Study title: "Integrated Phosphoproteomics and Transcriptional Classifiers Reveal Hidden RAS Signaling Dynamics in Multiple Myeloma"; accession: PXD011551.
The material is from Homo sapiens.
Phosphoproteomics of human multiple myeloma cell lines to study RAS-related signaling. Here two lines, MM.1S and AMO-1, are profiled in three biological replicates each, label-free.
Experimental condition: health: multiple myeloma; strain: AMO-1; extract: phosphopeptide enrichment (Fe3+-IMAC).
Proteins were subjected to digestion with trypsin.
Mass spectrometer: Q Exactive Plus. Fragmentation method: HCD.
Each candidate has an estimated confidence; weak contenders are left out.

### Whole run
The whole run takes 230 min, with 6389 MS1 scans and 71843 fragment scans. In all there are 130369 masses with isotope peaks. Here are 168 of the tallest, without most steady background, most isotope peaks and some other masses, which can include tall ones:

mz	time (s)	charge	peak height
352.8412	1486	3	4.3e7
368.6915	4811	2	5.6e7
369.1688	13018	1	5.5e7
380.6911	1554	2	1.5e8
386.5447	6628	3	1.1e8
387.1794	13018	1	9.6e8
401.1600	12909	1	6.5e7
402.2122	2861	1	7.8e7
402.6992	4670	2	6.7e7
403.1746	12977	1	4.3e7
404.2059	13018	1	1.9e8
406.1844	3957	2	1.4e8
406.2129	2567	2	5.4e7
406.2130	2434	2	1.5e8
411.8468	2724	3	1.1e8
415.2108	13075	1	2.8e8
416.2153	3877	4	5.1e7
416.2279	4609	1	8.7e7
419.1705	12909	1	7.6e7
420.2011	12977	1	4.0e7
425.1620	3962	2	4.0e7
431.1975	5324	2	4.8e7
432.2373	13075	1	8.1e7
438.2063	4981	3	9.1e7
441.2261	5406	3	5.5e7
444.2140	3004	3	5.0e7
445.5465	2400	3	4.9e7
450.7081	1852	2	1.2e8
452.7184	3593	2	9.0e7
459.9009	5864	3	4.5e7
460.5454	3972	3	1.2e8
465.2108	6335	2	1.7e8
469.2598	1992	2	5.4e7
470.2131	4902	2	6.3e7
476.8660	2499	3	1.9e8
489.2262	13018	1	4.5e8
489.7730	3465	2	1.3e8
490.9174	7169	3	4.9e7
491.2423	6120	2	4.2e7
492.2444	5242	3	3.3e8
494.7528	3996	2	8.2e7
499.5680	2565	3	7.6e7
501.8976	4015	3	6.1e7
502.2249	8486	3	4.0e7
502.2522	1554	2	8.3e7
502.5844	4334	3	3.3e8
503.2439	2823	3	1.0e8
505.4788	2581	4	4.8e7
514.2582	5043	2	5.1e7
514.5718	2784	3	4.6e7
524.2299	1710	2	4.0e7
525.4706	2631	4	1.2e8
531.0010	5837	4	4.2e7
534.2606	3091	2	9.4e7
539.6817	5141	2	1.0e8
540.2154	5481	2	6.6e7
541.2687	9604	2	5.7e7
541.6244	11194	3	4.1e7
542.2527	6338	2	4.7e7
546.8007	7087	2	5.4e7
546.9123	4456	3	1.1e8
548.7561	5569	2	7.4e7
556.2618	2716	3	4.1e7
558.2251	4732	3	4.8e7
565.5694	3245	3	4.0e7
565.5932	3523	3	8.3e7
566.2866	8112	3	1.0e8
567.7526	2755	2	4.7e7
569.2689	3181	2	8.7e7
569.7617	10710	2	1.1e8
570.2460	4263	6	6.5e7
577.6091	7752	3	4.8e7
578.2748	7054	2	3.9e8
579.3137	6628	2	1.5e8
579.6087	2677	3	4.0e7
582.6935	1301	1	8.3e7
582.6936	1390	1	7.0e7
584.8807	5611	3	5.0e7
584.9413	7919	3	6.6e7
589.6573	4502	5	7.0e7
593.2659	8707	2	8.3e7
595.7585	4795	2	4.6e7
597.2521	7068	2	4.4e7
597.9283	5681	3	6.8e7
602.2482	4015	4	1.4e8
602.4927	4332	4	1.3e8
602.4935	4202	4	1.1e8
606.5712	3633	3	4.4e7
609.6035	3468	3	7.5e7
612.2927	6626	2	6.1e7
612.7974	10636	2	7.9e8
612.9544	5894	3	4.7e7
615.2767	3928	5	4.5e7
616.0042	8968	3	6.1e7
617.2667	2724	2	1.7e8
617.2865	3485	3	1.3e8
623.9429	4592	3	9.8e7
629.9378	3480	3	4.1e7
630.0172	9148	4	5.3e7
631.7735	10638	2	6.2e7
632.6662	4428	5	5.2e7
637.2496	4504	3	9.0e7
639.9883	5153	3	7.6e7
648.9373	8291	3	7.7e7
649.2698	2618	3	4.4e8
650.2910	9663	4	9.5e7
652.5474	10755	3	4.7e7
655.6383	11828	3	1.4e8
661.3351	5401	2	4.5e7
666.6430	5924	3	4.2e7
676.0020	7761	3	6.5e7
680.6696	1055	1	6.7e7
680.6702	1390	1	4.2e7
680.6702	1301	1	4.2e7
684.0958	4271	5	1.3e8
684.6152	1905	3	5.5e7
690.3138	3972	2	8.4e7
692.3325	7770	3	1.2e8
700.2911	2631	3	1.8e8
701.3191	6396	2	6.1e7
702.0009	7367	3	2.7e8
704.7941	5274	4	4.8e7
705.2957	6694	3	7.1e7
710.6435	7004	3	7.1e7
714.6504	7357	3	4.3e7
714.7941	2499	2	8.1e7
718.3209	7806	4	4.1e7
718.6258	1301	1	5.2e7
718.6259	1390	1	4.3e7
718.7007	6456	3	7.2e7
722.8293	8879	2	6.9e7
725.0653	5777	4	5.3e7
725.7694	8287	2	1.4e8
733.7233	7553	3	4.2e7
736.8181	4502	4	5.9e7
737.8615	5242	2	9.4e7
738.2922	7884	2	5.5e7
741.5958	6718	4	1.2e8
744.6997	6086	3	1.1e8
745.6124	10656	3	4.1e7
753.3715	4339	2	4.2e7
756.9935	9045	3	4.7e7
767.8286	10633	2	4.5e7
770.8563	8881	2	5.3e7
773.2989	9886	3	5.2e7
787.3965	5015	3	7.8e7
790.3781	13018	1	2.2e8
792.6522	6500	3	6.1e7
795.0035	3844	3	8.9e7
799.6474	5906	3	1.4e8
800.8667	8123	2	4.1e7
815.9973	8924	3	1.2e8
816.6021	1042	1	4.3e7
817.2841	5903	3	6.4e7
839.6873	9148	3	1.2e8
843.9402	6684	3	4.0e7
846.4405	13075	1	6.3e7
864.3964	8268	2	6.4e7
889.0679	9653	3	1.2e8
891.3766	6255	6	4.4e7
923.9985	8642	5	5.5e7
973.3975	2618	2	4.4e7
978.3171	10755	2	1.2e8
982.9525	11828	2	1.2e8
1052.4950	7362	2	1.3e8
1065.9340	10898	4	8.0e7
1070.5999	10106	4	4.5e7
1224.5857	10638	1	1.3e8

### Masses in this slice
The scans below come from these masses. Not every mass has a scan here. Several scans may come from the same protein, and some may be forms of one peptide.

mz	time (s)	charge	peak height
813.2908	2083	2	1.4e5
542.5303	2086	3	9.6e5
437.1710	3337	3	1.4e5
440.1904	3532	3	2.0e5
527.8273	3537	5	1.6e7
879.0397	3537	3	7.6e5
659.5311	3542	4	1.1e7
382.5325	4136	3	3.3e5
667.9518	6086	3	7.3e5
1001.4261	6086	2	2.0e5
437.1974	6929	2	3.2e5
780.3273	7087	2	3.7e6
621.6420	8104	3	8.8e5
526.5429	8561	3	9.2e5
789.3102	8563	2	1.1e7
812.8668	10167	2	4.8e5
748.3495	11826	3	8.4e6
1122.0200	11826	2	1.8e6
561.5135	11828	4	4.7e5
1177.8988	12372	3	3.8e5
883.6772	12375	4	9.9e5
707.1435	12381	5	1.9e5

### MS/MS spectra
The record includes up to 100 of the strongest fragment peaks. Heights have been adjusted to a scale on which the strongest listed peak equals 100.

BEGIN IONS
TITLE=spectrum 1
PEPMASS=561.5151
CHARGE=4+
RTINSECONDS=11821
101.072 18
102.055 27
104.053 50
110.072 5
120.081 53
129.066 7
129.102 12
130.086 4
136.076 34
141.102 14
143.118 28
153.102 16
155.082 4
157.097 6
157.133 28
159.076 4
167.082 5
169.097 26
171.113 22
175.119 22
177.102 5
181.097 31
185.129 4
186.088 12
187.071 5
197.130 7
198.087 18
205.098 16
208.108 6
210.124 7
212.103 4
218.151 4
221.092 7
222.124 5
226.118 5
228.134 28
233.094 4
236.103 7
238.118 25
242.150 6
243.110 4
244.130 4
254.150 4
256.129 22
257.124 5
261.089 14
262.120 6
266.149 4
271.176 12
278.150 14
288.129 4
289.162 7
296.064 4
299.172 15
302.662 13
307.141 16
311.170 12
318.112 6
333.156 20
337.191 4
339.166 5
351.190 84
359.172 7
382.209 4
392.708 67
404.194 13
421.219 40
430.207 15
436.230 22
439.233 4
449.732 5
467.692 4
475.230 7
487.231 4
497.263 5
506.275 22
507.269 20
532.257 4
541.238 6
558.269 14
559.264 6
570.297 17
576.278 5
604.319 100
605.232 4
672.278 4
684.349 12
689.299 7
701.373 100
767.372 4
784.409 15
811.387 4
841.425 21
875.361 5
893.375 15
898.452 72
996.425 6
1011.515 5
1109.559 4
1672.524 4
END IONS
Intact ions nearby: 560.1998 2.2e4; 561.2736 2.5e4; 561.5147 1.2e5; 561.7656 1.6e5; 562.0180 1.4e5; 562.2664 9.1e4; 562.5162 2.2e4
Ion assignments: [(101.072, "immonium Q"), (102.055, "immonium E"), (104.053, "immonium M"), (120.081, "immonium F"), (129.066, "internal GA"), (141.102, "internal PA-CO"), (143.118, "internal GI-CO"), (157.133, "internal AI-CO"), (159.076, "internal EG-CO"), (169.097, "internal PA"), (171.113, "internal GI"), (175.119, "y1"), (177.102, "a2"), (185.129, "internal AI"), (186.088, "internal GQ"), (187.071, "internal EG"), (205.098, "b2"), (226.118, "internal AAT-H2O"), (228.134, "internal GIG"), (233.094, "internal TM"), (242.150, "internal IGA"), (244.130, "internal AAT"), (257.124, "internal GQA"), (261.089, "internal ME"), (262.120, "internal FN"), (266.149, "internal PPA"), (289.162, "y2"), (296.064, "internal GGT(+79.97)"), (299.172, "internal GIGA"), (302.662, "y5²⁺"), (318.112, "internal MEG"), (333.156, "b3"), (351.190, "y6²⁺"), (392.708, "y7-H3PO4²⁺"), (404.194, "b4"), (421.219, "y8-H3PO4²⁺"), (430.207, "internal PAFN"), (436.230, "y3"), (449.732, "y9-H3PO4²⁺"), (475.230, "b5"), (506.275, "y10-H3PO4²⁺"), (507.269, "y4"), (558.269, "b6-H2O"), (570.297, "y12-H3PO4²⁺"), (576.278, "b6"), (604.319, "y5"), (684.349, "y6-NH3"), (701.373, "y6"), (784.409, "y7-H3PO4"), (841.425, "y8-H3PO4"), (893.375, "b9"), (898.452, "y9-H3PO4"), (996.425, "y9")]
ID: FGQAATMEGIGAIGGT(+79.97)PPAFNR
ID confidence: 99%
Protein: Non-POU domain-containing octamer-binding protein (NONO, Q15233)

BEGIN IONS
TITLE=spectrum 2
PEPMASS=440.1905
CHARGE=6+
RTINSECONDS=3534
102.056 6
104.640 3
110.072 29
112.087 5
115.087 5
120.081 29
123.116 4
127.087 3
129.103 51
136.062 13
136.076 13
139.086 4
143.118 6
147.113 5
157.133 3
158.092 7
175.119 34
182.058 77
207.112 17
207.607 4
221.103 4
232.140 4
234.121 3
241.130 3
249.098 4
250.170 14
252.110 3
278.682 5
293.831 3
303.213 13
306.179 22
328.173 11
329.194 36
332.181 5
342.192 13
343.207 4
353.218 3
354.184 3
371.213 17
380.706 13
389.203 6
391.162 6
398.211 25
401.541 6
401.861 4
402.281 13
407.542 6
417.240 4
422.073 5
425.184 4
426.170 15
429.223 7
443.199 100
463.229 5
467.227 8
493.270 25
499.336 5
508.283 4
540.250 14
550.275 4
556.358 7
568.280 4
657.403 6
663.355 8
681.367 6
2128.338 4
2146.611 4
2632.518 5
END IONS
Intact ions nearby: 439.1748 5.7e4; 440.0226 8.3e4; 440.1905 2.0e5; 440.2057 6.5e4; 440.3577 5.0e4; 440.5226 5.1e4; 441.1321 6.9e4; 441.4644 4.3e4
Ion assignments: [(102.056, "immonium E"), (110.072, "immonium H"), (112.087, "immonium R-NH3"), (120.081, "immonium F"), (158.092, "y1-NH3"), (175.119, "y1"), (250.170, "y4²⁺"), (278.682, "y5²⁺"), (303.213, "y2"), (402.281, "y3"), (499.336, "y4"), (556.358, "y5"), (657.403, "y6")]
ID: TKFAS(+79.97)DDEHDEHDENGATGPVKR as its M+1 isotope
ID confidence: 45%
Close rivals: T(+79.97)KFASDDEHDEHDENGATGPVKR as its M+1 isotope (prob. 30%); TKFAS(+79.97)DDEHDEHDEN(+0.98)GATGPVKR (prob. 10%)
Protein: Lupus La protein (SSB, P05455)

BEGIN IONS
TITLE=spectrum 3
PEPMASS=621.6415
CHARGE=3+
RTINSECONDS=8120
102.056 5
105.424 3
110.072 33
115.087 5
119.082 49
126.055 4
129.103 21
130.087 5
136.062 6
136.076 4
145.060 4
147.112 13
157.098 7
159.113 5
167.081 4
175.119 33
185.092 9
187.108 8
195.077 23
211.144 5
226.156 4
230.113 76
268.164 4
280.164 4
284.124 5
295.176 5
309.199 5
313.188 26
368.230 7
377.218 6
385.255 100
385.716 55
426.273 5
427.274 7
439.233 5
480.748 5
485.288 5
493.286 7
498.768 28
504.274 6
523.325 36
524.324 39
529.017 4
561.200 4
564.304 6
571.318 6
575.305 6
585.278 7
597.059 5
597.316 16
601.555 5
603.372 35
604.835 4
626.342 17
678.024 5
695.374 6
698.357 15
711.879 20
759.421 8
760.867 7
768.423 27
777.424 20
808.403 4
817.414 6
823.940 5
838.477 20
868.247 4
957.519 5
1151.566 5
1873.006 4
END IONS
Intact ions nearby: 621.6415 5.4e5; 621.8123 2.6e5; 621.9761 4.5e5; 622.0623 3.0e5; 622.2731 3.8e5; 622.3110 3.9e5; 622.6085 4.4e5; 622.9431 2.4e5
Ion assignments: [(175.119, "y1"), (230.113, "b2"), (368.230, "y3-NH3"), (385.255, "y3"), (711.879, "y13-H3PO4²⁺"), (760.867, "y13²⁺"), (768.423, "y14-H3PO4²⁺"), (808.403, "y14-H2O²⁺"), (817.414, "y14²⁺"), (838.477, "y7")]
ID: TQLSQGRSS(+79.97)PQLDPLR
ID confidence: 70%
Close rivals: TQLS(+79.97)QGRSSPQLDPLR (prob. 15%); TQLSQGRS(+79.97)SPQLDPLR (prob. 5%)
The doubt is over which residue is modified.
Protein: Protein LSM14 homolog A (LSM14A, Q8ND56)

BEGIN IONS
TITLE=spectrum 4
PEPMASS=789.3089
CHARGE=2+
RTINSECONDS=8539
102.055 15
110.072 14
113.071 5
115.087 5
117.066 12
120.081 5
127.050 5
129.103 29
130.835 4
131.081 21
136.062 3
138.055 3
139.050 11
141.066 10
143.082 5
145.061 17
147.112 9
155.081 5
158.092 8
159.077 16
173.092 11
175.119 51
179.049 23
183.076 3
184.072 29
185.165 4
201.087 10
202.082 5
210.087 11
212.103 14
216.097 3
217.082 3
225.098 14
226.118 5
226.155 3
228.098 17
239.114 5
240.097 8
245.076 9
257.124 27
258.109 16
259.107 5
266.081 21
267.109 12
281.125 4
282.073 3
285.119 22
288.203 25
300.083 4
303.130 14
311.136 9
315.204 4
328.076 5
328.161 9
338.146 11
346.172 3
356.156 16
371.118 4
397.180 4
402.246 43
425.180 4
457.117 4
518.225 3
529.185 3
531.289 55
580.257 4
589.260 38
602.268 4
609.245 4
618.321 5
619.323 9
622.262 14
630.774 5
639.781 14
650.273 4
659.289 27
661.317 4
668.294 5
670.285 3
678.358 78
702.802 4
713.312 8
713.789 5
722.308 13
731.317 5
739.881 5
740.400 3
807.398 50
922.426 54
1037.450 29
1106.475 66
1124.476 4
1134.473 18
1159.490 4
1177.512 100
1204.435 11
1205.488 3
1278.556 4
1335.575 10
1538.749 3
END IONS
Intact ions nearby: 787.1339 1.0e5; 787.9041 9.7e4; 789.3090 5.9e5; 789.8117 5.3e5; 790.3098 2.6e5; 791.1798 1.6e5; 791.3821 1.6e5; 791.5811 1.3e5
Ion assignments: [(102.055, "immonium E"), (117.066, "a2"), (120.081, "immonium F"), (127.050, "b2-H2O"), (131.081, "internal GT-CO"), (141.066, "internal GT-H2O"), (145.061, "b2"), (155.081, "internal TA-H2O"), (158.092, "y1-NH3"), (159.077, "internal GT"), (173.092, "internal TA"), (175.119, "y1"), (184.072, "b3-H2O"), (202.082, "b3"), (217.082, "internal DE-CO"), (245.076, "internal DE"), (285.119, "b4-H2O"), (288.203, "y2"), (303.130, "b4"), (356.156, "b5-H2O"), (402.246, "y3"), (531.289, "y4"), (589.260, "y10-H3PO4²⁺"), (639.781, "y11-H3PO4²⁺"), (668.294, "y12-H3PO4²⁺"), (678.358, "y5"), (807.398, "y6"), (922.426, "y7"), (1037.450, "y8"), (1106.475, "y9-H3PO4"), (1177.512, "y10-H3PO4"), (1278.556, "y11-H3PO4"), (1335.575, "y12-H3PO4")]
ID: GSGTAS(+79.97)DDEFENLR
ID confidence: 99%
Protein: E3 ubiquitin-protein ligase HUWE1 (HUWE1, Q7Z6Z7)

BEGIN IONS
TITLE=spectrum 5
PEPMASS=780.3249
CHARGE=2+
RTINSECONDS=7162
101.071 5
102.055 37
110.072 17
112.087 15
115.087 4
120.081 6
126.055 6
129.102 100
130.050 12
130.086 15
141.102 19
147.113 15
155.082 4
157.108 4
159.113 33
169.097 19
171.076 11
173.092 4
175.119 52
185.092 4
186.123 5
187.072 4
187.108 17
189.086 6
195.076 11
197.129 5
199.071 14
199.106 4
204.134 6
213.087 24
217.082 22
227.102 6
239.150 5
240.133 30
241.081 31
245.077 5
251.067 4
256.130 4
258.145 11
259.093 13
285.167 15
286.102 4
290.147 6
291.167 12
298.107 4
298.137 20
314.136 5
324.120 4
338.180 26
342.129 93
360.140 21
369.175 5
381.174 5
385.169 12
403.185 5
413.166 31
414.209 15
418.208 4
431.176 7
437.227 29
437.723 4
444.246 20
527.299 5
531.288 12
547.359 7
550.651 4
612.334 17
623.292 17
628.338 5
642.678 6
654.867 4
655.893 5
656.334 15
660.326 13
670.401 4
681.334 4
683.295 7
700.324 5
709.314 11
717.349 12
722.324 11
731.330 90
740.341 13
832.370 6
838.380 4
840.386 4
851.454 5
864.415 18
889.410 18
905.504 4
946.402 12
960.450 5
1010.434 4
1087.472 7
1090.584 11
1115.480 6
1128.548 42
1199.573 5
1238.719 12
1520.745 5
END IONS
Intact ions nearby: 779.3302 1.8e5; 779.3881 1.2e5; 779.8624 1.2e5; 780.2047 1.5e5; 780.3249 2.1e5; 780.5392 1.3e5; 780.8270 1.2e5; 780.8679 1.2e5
Ion assignments: none made
ID: not identified

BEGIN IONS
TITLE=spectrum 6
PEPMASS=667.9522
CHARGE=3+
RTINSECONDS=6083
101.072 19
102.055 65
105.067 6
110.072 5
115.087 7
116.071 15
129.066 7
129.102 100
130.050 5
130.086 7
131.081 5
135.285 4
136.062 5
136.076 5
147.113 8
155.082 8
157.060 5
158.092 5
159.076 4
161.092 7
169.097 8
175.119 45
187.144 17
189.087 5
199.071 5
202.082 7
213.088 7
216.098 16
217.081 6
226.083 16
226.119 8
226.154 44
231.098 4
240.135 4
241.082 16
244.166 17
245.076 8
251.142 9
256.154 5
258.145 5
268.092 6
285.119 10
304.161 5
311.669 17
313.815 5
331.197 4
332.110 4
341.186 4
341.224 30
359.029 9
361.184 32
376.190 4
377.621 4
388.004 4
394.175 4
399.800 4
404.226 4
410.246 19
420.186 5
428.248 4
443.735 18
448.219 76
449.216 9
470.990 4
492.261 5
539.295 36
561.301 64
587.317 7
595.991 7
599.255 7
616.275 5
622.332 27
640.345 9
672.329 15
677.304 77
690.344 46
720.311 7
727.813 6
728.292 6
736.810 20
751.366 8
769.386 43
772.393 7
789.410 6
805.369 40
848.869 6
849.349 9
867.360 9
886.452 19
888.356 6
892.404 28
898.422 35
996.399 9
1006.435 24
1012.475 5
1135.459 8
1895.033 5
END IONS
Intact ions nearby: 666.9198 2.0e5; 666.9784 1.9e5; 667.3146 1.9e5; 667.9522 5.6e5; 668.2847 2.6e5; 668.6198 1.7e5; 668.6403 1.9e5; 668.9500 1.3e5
Ion assignments: [(102.055, "immonium E"), (158.092, "y1-NH3"), (175.119, "y1"), (202.082, "internal NS"), (213.088, "internal ET-H2O"), (216.098, "y4-NH3²⁺"), (217.081, "internal DE-CO"), (231.098, "internal ET"), (240.135, "internal LSG-H2O"), (245.076, "internal DE"), (258.145, "internal LSG"), (304.161, "y2"), (332.110, "internal SDE"), (341.224, "b3"), (361.184, "y3"), (394.175, "y7-H2O²⁺"), (410.246, "b4-H3PO4"), (448.219, "y4"), (539.295, "b5-H3PO4"), (561.301, "y5"), (640.345, "b6-H3PO4"), (672.329, "y6-H2O"), (690.344, "y6"), (720.311, "b6-H2O"), (769.386, "b7-H3PO4"), (805.369, "y7"), (849.349, "b7-H2O"), (867.360, "b7"), (892.404, "y8"), (898.422, "b8-H3PO4"), (996.399, "b8"), (1006.435, "y9"), (1012.475, "b9-H3PO4")]
ID: RAIS(+79.97)ETEENSDELSGER
ID confidence: 99%
Protein: E3 ubiquitin-protein ligase Mdm2 (MDM2, Q00987)

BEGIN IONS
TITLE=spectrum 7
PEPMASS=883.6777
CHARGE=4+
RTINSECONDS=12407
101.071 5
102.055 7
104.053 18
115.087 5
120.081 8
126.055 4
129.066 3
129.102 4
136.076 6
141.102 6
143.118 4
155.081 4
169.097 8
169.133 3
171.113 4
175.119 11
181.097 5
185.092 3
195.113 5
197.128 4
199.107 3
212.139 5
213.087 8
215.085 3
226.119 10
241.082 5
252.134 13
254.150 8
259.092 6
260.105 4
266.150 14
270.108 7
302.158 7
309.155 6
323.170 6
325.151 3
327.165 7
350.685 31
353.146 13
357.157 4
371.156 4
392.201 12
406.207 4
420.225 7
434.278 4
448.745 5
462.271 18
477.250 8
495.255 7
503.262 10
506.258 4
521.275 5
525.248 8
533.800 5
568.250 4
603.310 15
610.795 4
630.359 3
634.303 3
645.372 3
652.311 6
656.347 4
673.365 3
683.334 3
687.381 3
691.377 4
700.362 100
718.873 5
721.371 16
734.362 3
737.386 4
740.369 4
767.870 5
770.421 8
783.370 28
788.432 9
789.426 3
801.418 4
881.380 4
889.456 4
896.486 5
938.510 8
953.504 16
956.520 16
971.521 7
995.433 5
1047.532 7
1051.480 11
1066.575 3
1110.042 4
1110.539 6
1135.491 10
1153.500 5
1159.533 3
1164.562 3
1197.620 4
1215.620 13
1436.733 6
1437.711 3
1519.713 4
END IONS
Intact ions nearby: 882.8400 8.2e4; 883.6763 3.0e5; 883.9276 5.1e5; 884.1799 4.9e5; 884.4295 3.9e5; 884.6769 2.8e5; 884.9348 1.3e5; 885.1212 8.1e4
Ion assignments: [(101.071, "a2"), (102.055, "immonium E"), (104.053, "immonium M"), (129.066, "b2"), (141.102, "internal PA-CO"), (143.118, "internal LG-CO"), (155.081, "internal PG"), (169.097, "internal PA"), (169.133, "internal PV-CO"), (171.113, "internal LG"), (175.119, "y1"), (181.097, "internal TP-H2O"), (185.092, "internal PD-CO"), (195.113, "internal PP"), (197.128, "internal PV"), (199.107, "internal TP"), (213.087, "internal PD"), (226.119, "internal PAG"), (252.134, "internal PPG"), (260.105, "b3"), (266.150, "internal PPA"), (270.108, "internal PDG"), (302.158, "y5²⁺"), (323.170, "internal APPG"), (327.165, "internal PAGT"), (350.685, "y6²⁺"), (357.157, "b4"), (371.156, "internal PDGT"), (392.201, "y7-H3PO4²⁺"), (420.225, "internal PAPPG"), (448.745, "y8-H3PO4²⁺"), (462.271, "internal PPAPV"), (495.255, "internal PAGTPA"), (506.258, "y4"), (521.275, "internal PPGPAT"), (525.248, "b6"), (533.800, "y10-H3PO4²⁺"), (603.310, "y5"), (683.334, "y6-NH3"), (700.362, "y6"), (718.873, "y14-H3PO4²⁺"), (721.371, "b8"), (881.380, "y7"), (889.456, "b10"), (896.486, "y8-H3PO4"), (953.504, "y9-H3PO4"), (1047.532, "b12"), (1051.480, "y9"), (1110.042, "y22-H3PO4²⁺"), (1110.539, "y22-H3PO4²⁺ isotope"), (1164.562, "y10"), (1215.620, "b14"), (1436.733, "y14-H3PO4")]
ID: GAMPPAPVPAGTPAPPGPATMMPDGTLGLT(+79.97)PPTTER
ID confidence: 90%
Protein: Non-POU domain-containing octamer-binding protein (NONO, Q15233)

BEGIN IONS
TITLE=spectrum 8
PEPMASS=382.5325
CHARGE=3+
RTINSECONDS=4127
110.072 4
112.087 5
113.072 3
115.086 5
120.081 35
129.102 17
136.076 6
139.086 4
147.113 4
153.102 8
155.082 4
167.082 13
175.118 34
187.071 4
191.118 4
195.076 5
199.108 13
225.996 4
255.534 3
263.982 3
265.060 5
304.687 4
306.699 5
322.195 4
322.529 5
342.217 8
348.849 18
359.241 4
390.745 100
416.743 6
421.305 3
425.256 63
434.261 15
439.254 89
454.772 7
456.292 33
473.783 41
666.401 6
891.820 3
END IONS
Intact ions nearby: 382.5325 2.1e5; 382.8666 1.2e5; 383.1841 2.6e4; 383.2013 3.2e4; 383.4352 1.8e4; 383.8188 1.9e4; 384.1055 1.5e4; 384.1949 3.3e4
Ion assignments: [(112.087, "immonium R-NH3"), (175.118, "y1"), (199.108, "b2"), (265.060, "internal PS(+79.97)"), (306.699, "y5²⁺"), (342.217, "y6²⁺"), (348.849, "y9³⁺"), (359.241, "y3"), (390.745, "y7²⁺"), (425.256, "y8-H3PO4²⁺"), (456.292, "y4"), (473.783, "y9-H3PO4²⁺"), (666.401, "y6-NH3")]
ID: TPS(+79.97)PARPALR
ID confidence: 99%
Protein: DNA replication factor Cdt1 (CDT1, Q9H211)

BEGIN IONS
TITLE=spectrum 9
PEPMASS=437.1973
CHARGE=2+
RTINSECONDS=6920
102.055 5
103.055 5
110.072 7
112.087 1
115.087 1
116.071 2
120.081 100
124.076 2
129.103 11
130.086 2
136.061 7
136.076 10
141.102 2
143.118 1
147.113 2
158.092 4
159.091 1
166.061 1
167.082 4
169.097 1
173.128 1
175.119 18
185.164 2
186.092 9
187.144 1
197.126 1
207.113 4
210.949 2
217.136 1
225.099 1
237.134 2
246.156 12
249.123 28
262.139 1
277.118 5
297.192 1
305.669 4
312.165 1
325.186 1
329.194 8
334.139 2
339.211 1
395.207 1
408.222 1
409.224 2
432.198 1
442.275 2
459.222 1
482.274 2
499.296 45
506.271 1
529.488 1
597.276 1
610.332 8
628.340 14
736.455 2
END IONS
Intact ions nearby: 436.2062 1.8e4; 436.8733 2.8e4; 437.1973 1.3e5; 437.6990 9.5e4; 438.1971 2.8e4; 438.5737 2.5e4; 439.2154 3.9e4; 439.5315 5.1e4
Ion assignments: [(102.055, "immonium E"), (112.087, "immonium R-NH3"), (120.081, "immonium F"), (158.092, "y1-NH3"), (175.119, "y1"), (246.156, "y2"), (249.123, "a2"), (277.118, "b2"), (329.194, "y3-H3PO4"), (334.139, "b3"), (442.275, "y4-H3PO4"), (499.296, "y5-H3PO4"), (597.276, "y5"), (628.340, "y6-H3PO4")]
ID: FEGLT(+79.97)AR
ID confidence: 99%
Protein: Serine/threonine-protein kinase 38 (STK38, Q15208)

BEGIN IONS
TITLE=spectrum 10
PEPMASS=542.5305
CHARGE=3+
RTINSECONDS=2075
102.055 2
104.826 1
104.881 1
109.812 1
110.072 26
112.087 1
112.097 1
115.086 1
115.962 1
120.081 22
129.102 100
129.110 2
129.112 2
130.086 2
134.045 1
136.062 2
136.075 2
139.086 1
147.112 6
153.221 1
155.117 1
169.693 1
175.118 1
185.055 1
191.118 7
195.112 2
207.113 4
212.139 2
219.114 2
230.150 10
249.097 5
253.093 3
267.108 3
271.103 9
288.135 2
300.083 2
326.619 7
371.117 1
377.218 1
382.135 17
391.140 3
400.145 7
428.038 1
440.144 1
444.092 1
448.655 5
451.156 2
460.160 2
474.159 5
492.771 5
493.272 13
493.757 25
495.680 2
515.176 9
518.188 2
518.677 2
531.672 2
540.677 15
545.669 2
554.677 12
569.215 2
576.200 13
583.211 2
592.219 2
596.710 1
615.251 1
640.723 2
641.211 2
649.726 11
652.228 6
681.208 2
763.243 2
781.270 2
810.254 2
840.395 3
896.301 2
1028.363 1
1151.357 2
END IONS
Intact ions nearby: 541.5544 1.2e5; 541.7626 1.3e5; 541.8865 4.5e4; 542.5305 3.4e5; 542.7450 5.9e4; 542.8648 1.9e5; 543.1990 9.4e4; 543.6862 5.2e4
Ion assignments: [(102.055, "immonium E"), (110.072, "immonium H"), (120.081, "immonium F"), (134.045, "y1"), (212.139, "b2-H2O"), (230.150, "b2"), (253.093, "y2-H2O"), (271.103, "y2"), (326.619, "y5²⁺"), (377.218, "b3"), (382.135, "y3-H2O"), (391.140, "y6²⁺"), (400.145, "y3"), (448.655, "y7²⁺"), (515.176, "y4"), (540.677, "y9-H3PO4²⁺"), (576.200, "y10-H3PO4²⁺"), (615.251, "b5"), (649.726, "y11-H3PO4²⁺"), (652.228, "y5"), (781.270, "y6"), (896.301, "y7")]
ID: TKFAS(+79.97)DDEHDEHD
ID confidence: 99%
Protein: Lupus La protein (SSB, P05455)

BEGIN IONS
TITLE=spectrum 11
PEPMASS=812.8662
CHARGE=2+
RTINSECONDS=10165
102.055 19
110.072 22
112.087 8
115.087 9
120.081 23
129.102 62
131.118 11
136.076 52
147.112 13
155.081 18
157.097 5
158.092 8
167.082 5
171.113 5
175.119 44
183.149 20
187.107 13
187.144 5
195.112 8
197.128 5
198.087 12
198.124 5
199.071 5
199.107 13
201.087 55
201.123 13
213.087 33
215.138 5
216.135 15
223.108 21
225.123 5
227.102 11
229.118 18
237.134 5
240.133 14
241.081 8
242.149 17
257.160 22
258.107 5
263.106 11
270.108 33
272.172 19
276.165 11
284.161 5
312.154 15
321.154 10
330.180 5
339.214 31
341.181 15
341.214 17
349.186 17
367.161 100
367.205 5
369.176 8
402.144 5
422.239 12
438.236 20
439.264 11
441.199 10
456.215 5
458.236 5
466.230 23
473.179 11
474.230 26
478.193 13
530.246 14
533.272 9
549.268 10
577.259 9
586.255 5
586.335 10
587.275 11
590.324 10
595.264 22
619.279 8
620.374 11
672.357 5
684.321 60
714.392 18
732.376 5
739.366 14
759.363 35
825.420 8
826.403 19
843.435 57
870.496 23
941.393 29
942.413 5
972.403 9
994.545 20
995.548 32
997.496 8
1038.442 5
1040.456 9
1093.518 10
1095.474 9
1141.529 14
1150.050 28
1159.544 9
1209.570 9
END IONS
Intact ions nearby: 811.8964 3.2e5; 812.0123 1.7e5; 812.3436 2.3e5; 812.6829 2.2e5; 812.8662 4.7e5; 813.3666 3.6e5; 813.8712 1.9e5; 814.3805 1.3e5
Ion assignments: [(102.055, "immonium E"), (120.081, "immonium F"), (201.087, "y2-H2O"), (240.133, "b2-NH3"), (257.160, "b2"), (439.264, "b4-H3PO4"), (530.246, "y5"), (586.335, "b5-H3PO4"), (587.275, "y6"), (684.321, "b5"), (714.392, "b6-H3PO4"), (843.435, "b7-H3PO4"), (997.496, "b9-H3PO4"), (1095.474, "b9"), (1209.570, "b11-H3PO4")]
ID: KQS(+79.97)LFQEPGPDVEA
ID confidence: 99%
Protein: Differentially expressed in FDCP 8 homolog (DEF8, Q6ZN54)

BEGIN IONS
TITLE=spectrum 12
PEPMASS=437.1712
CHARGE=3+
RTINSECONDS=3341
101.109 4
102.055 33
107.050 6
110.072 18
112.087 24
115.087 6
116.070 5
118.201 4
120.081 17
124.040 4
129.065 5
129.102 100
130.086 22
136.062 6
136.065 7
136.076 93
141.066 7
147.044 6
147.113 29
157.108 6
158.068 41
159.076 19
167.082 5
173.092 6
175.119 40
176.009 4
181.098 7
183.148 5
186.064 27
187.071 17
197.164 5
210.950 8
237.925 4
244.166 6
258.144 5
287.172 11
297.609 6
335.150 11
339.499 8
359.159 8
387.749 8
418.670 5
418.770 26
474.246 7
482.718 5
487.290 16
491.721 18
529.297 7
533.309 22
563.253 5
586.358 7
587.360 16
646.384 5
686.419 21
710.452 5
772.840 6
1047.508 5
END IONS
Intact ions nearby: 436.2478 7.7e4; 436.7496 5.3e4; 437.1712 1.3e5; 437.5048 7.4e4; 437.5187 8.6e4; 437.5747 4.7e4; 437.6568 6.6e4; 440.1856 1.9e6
Ion assignments: none made
ID: none found

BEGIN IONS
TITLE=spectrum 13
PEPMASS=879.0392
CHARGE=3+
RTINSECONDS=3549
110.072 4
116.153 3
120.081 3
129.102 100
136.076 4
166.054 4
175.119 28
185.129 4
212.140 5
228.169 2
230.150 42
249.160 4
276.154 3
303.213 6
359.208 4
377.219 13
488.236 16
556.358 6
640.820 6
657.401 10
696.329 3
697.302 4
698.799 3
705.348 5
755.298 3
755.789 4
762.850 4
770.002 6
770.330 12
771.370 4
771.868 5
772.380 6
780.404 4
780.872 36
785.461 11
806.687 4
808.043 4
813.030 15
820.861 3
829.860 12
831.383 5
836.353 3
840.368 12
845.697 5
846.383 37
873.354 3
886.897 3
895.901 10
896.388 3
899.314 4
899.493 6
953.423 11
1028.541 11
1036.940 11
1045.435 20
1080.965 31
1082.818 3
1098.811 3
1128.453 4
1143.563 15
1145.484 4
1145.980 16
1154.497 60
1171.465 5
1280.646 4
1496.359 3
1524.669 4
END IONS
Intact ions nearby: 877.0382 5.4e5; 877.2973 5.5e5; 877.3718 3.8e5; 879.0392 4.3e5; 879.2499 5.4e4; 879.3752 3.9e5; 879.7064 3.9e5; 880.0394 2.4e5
Against scan 10, this peptide measures about 1009.53 Da heavier. Shared peaks include scan 10's b2 and b3. Shifted by that mass, divided by the ion's charge: that scan's y1 to 1143.563 (y11 here), y2 to 1280.646 (y12 here), y5²⁺ to 831.383 (y15²⁺ here), y6²⁺ to 895.901 (y16²⁺ here), y7²⁺ to 953.423 (y17²⁺ here).
Ion assignments: [(110.072, "immonium H"), (120.081, "immonium F"), (175.119, "y1"), (212.140, "b2-H2O"), (228.169, "internal VK"), (230.150, "b2"), (303.213, "y2"), (359.208, "b3-H2O"), (377.219, "b3"), (556.358, "y5"), (640.820, "y12²⁺"), (657.401, "y6"), (696.329, "y13-H2O²⁺"), (705.348, "y13²⁺"), (755.298, "b13-H3PO4²⁺"), (762.850, "y14²⁺"), (785.461, "y8"), (831.383, "y15²⁺"), (846.383, "precursor-H3PO4³⁺"), (873.354, "precursor-NH3³⁺"), (886.897, "y16-H2O²⁺"), (895.901, "y16²⁺"), (899.493, "y9"), (953.423, "y17²⁺"), (1028.541, "y10"), (1045.435, "y19-H3PO4²⁺"), (1080.965, "y20-H3PO4²⁺"), (1128.453, "b10-H3PO4"), (1143.563, "y11"), (1154.497, "y21-H3PO4²⁺"), (1280.646, "y12")]
ID: TKFAS(+79.97)DDEHDEHDENGATGPVKR
ID confidence: 99%
Protein: Lupus La protein (SSB, P05455)

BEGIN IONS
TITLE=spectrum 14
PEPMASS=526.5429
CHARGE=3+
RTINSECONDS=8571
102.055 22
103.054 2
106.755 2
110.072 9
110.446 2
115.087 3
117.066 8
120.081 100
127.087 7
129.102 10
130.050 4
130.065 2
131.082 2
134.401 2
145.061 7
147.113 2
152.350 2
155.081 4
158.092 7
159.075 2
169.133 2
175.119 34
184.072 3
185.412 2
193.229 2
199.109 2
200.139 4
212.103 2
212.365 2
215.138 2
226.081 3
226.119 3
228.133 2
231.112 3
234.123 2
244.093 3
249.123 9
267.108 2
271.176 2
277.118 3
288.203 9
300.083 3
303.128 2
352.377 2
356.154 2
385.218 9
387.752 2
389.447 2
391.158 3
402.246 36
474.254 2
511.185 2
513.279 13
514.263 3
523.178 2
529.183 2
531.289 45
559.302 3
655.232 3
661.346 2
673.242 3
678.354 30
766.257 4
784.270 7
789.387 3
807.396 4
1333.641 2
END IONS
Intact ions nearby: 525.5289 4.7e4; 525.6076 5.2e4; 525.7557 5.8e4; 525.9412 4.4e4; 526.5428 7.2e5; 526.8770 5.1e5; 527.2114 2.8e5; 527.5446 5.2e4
Same neutral mass as scan 4, in a different charge state. Recurring here: scan 4's b2, b4, y1, y2, y3, y4, y5 and y6.
Ion assignments: [(102.055, "immonium E"), (117.066, "a2"), (120.081, "immonium F"), (131.082, "internal GT-CO"), (145.061, "b2"), (158.092, "y1-NH3"), (159.075, "internal GT"), (175.119, "y1"), (184.072, "b3-H2O"), (200.139, "internal NL-CO"), (226.081, "internal EN-H2O"), (228.133, "internal NL"), (244.093, "internal EN"), (249.123, "internal EF-CO"), (271.176, "y2-NH3"), (277.118, "internal EF"), (288.203, "y2"), (303.128, "b4"), (356.154, "b5-H2O"), (385.218, "y3-NH3"), (391.158, "internal FEN"), (402.246, "y3"), (513.279, "y4-H2O"), (514.263, "y4-NH3"), (531.289, "y4"), (673.242, "b8-H3PO4"), (678.354, "y5"), (789.387, "y6-H2O"), (807.396, "y6")]
ID: GSGTAS(+79.97)DDEFENLR
ID confidence: 90%
Close rivals: GSGT(+79.97)ASDDEFENLR (prob. 5%)
The doubt is over which residue is modified.
Protein: E3 ubiquitin-protein ligase HUWE1 (HUWE1, Q7Z6Z7)

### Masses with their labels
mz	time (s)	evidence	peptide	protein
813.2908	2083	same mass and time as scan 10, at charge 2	TKFAS(+79.97)DDEHDEHD	SSB
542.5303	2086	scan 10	TKFAS(+79.97)DDEHDEHD	SSB
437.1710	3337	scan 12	unlabelled	-
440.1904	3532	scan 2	TKFAS(+79.97)DDEHDEHDENGATGPVKR as its M+1 isotope (modification uncertain)	SSB
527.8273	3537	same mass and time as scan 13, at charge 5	TKFAS(+79.97)DDEHDEHDENGATGPVKR	SSB
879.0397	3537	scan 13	TKFAS(+79.97)DDEHDEHDENGATGPVKR	SSB
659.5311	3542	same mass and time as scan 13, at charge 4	TKFAS(+79.97)DDEHDEHDENGATGPVKR	SSB
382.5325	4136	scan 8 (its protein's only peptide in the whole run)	TPS(+79.97)PARPALR	CDT1 (rests on one peptide)
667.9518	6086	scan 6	RAIS(+79.97)ETEENSDELSGER	MDM2
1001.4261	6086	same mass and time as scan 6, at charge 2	RAIS(+79.97)ETEENSDELSGER	MDM2
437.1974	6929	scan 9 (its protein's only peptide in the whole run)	FEGLT(+79.97)AR	STK38 (rests on one peptide)
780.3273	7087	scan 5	unlabelled	-
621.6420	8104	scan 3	TQLSQGRSS(+79.97)PQLDPLR (site uncertain)	LSM14A
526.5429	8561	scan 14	GSGTAS(+79.97)DDEFENLR (site uncertain)	HUWE1
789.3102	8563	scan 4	GSGTAS(+79.97)DDEFENLR	HUWE1
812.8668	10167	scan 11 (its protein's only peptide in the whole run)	KQS(+79.97)LFQEPGPDVEA	DEF8 (rests on one peptide)
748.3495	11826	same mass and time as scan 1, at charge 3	FGQAATMEGIGAIGGT(+79.97)PPAFNR	NONO
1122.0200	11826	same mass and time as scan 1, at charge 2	FGQAATMEGIGAIGGT(+79.97)PPAFNR	NONO
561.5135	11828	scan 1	FGQAATMEGIGAIGGT(+79.97)PPAFNR	NONO
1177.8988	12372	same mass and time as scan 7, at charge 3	GAMPPAPVPAGTPAPPGPATMMPDGTLGLT(+79.97)PPTTER	NONO
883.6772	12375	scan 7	GAMPPAPVPAGTPAPPGPATMMPDGTLGLT(+79.97)PPTTER	NONO
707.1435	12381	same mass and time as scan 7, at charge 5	GAMPPAPVPAGTPAPPGPATMMPDGTLGLT(+79.97)PPTTER	NONO

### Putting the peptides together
- Scans 1 and 7: 2 peptides of Non-POU domain-containing octamer-binding protein (NONO, Q15233). These scans cover residues 399-456 of its 471 residues.
- Scans 2, 10 and 13: 2 peptides of Lupus La protein (SSB, P05455). These scans cover residues 362-384 of its 408 residues.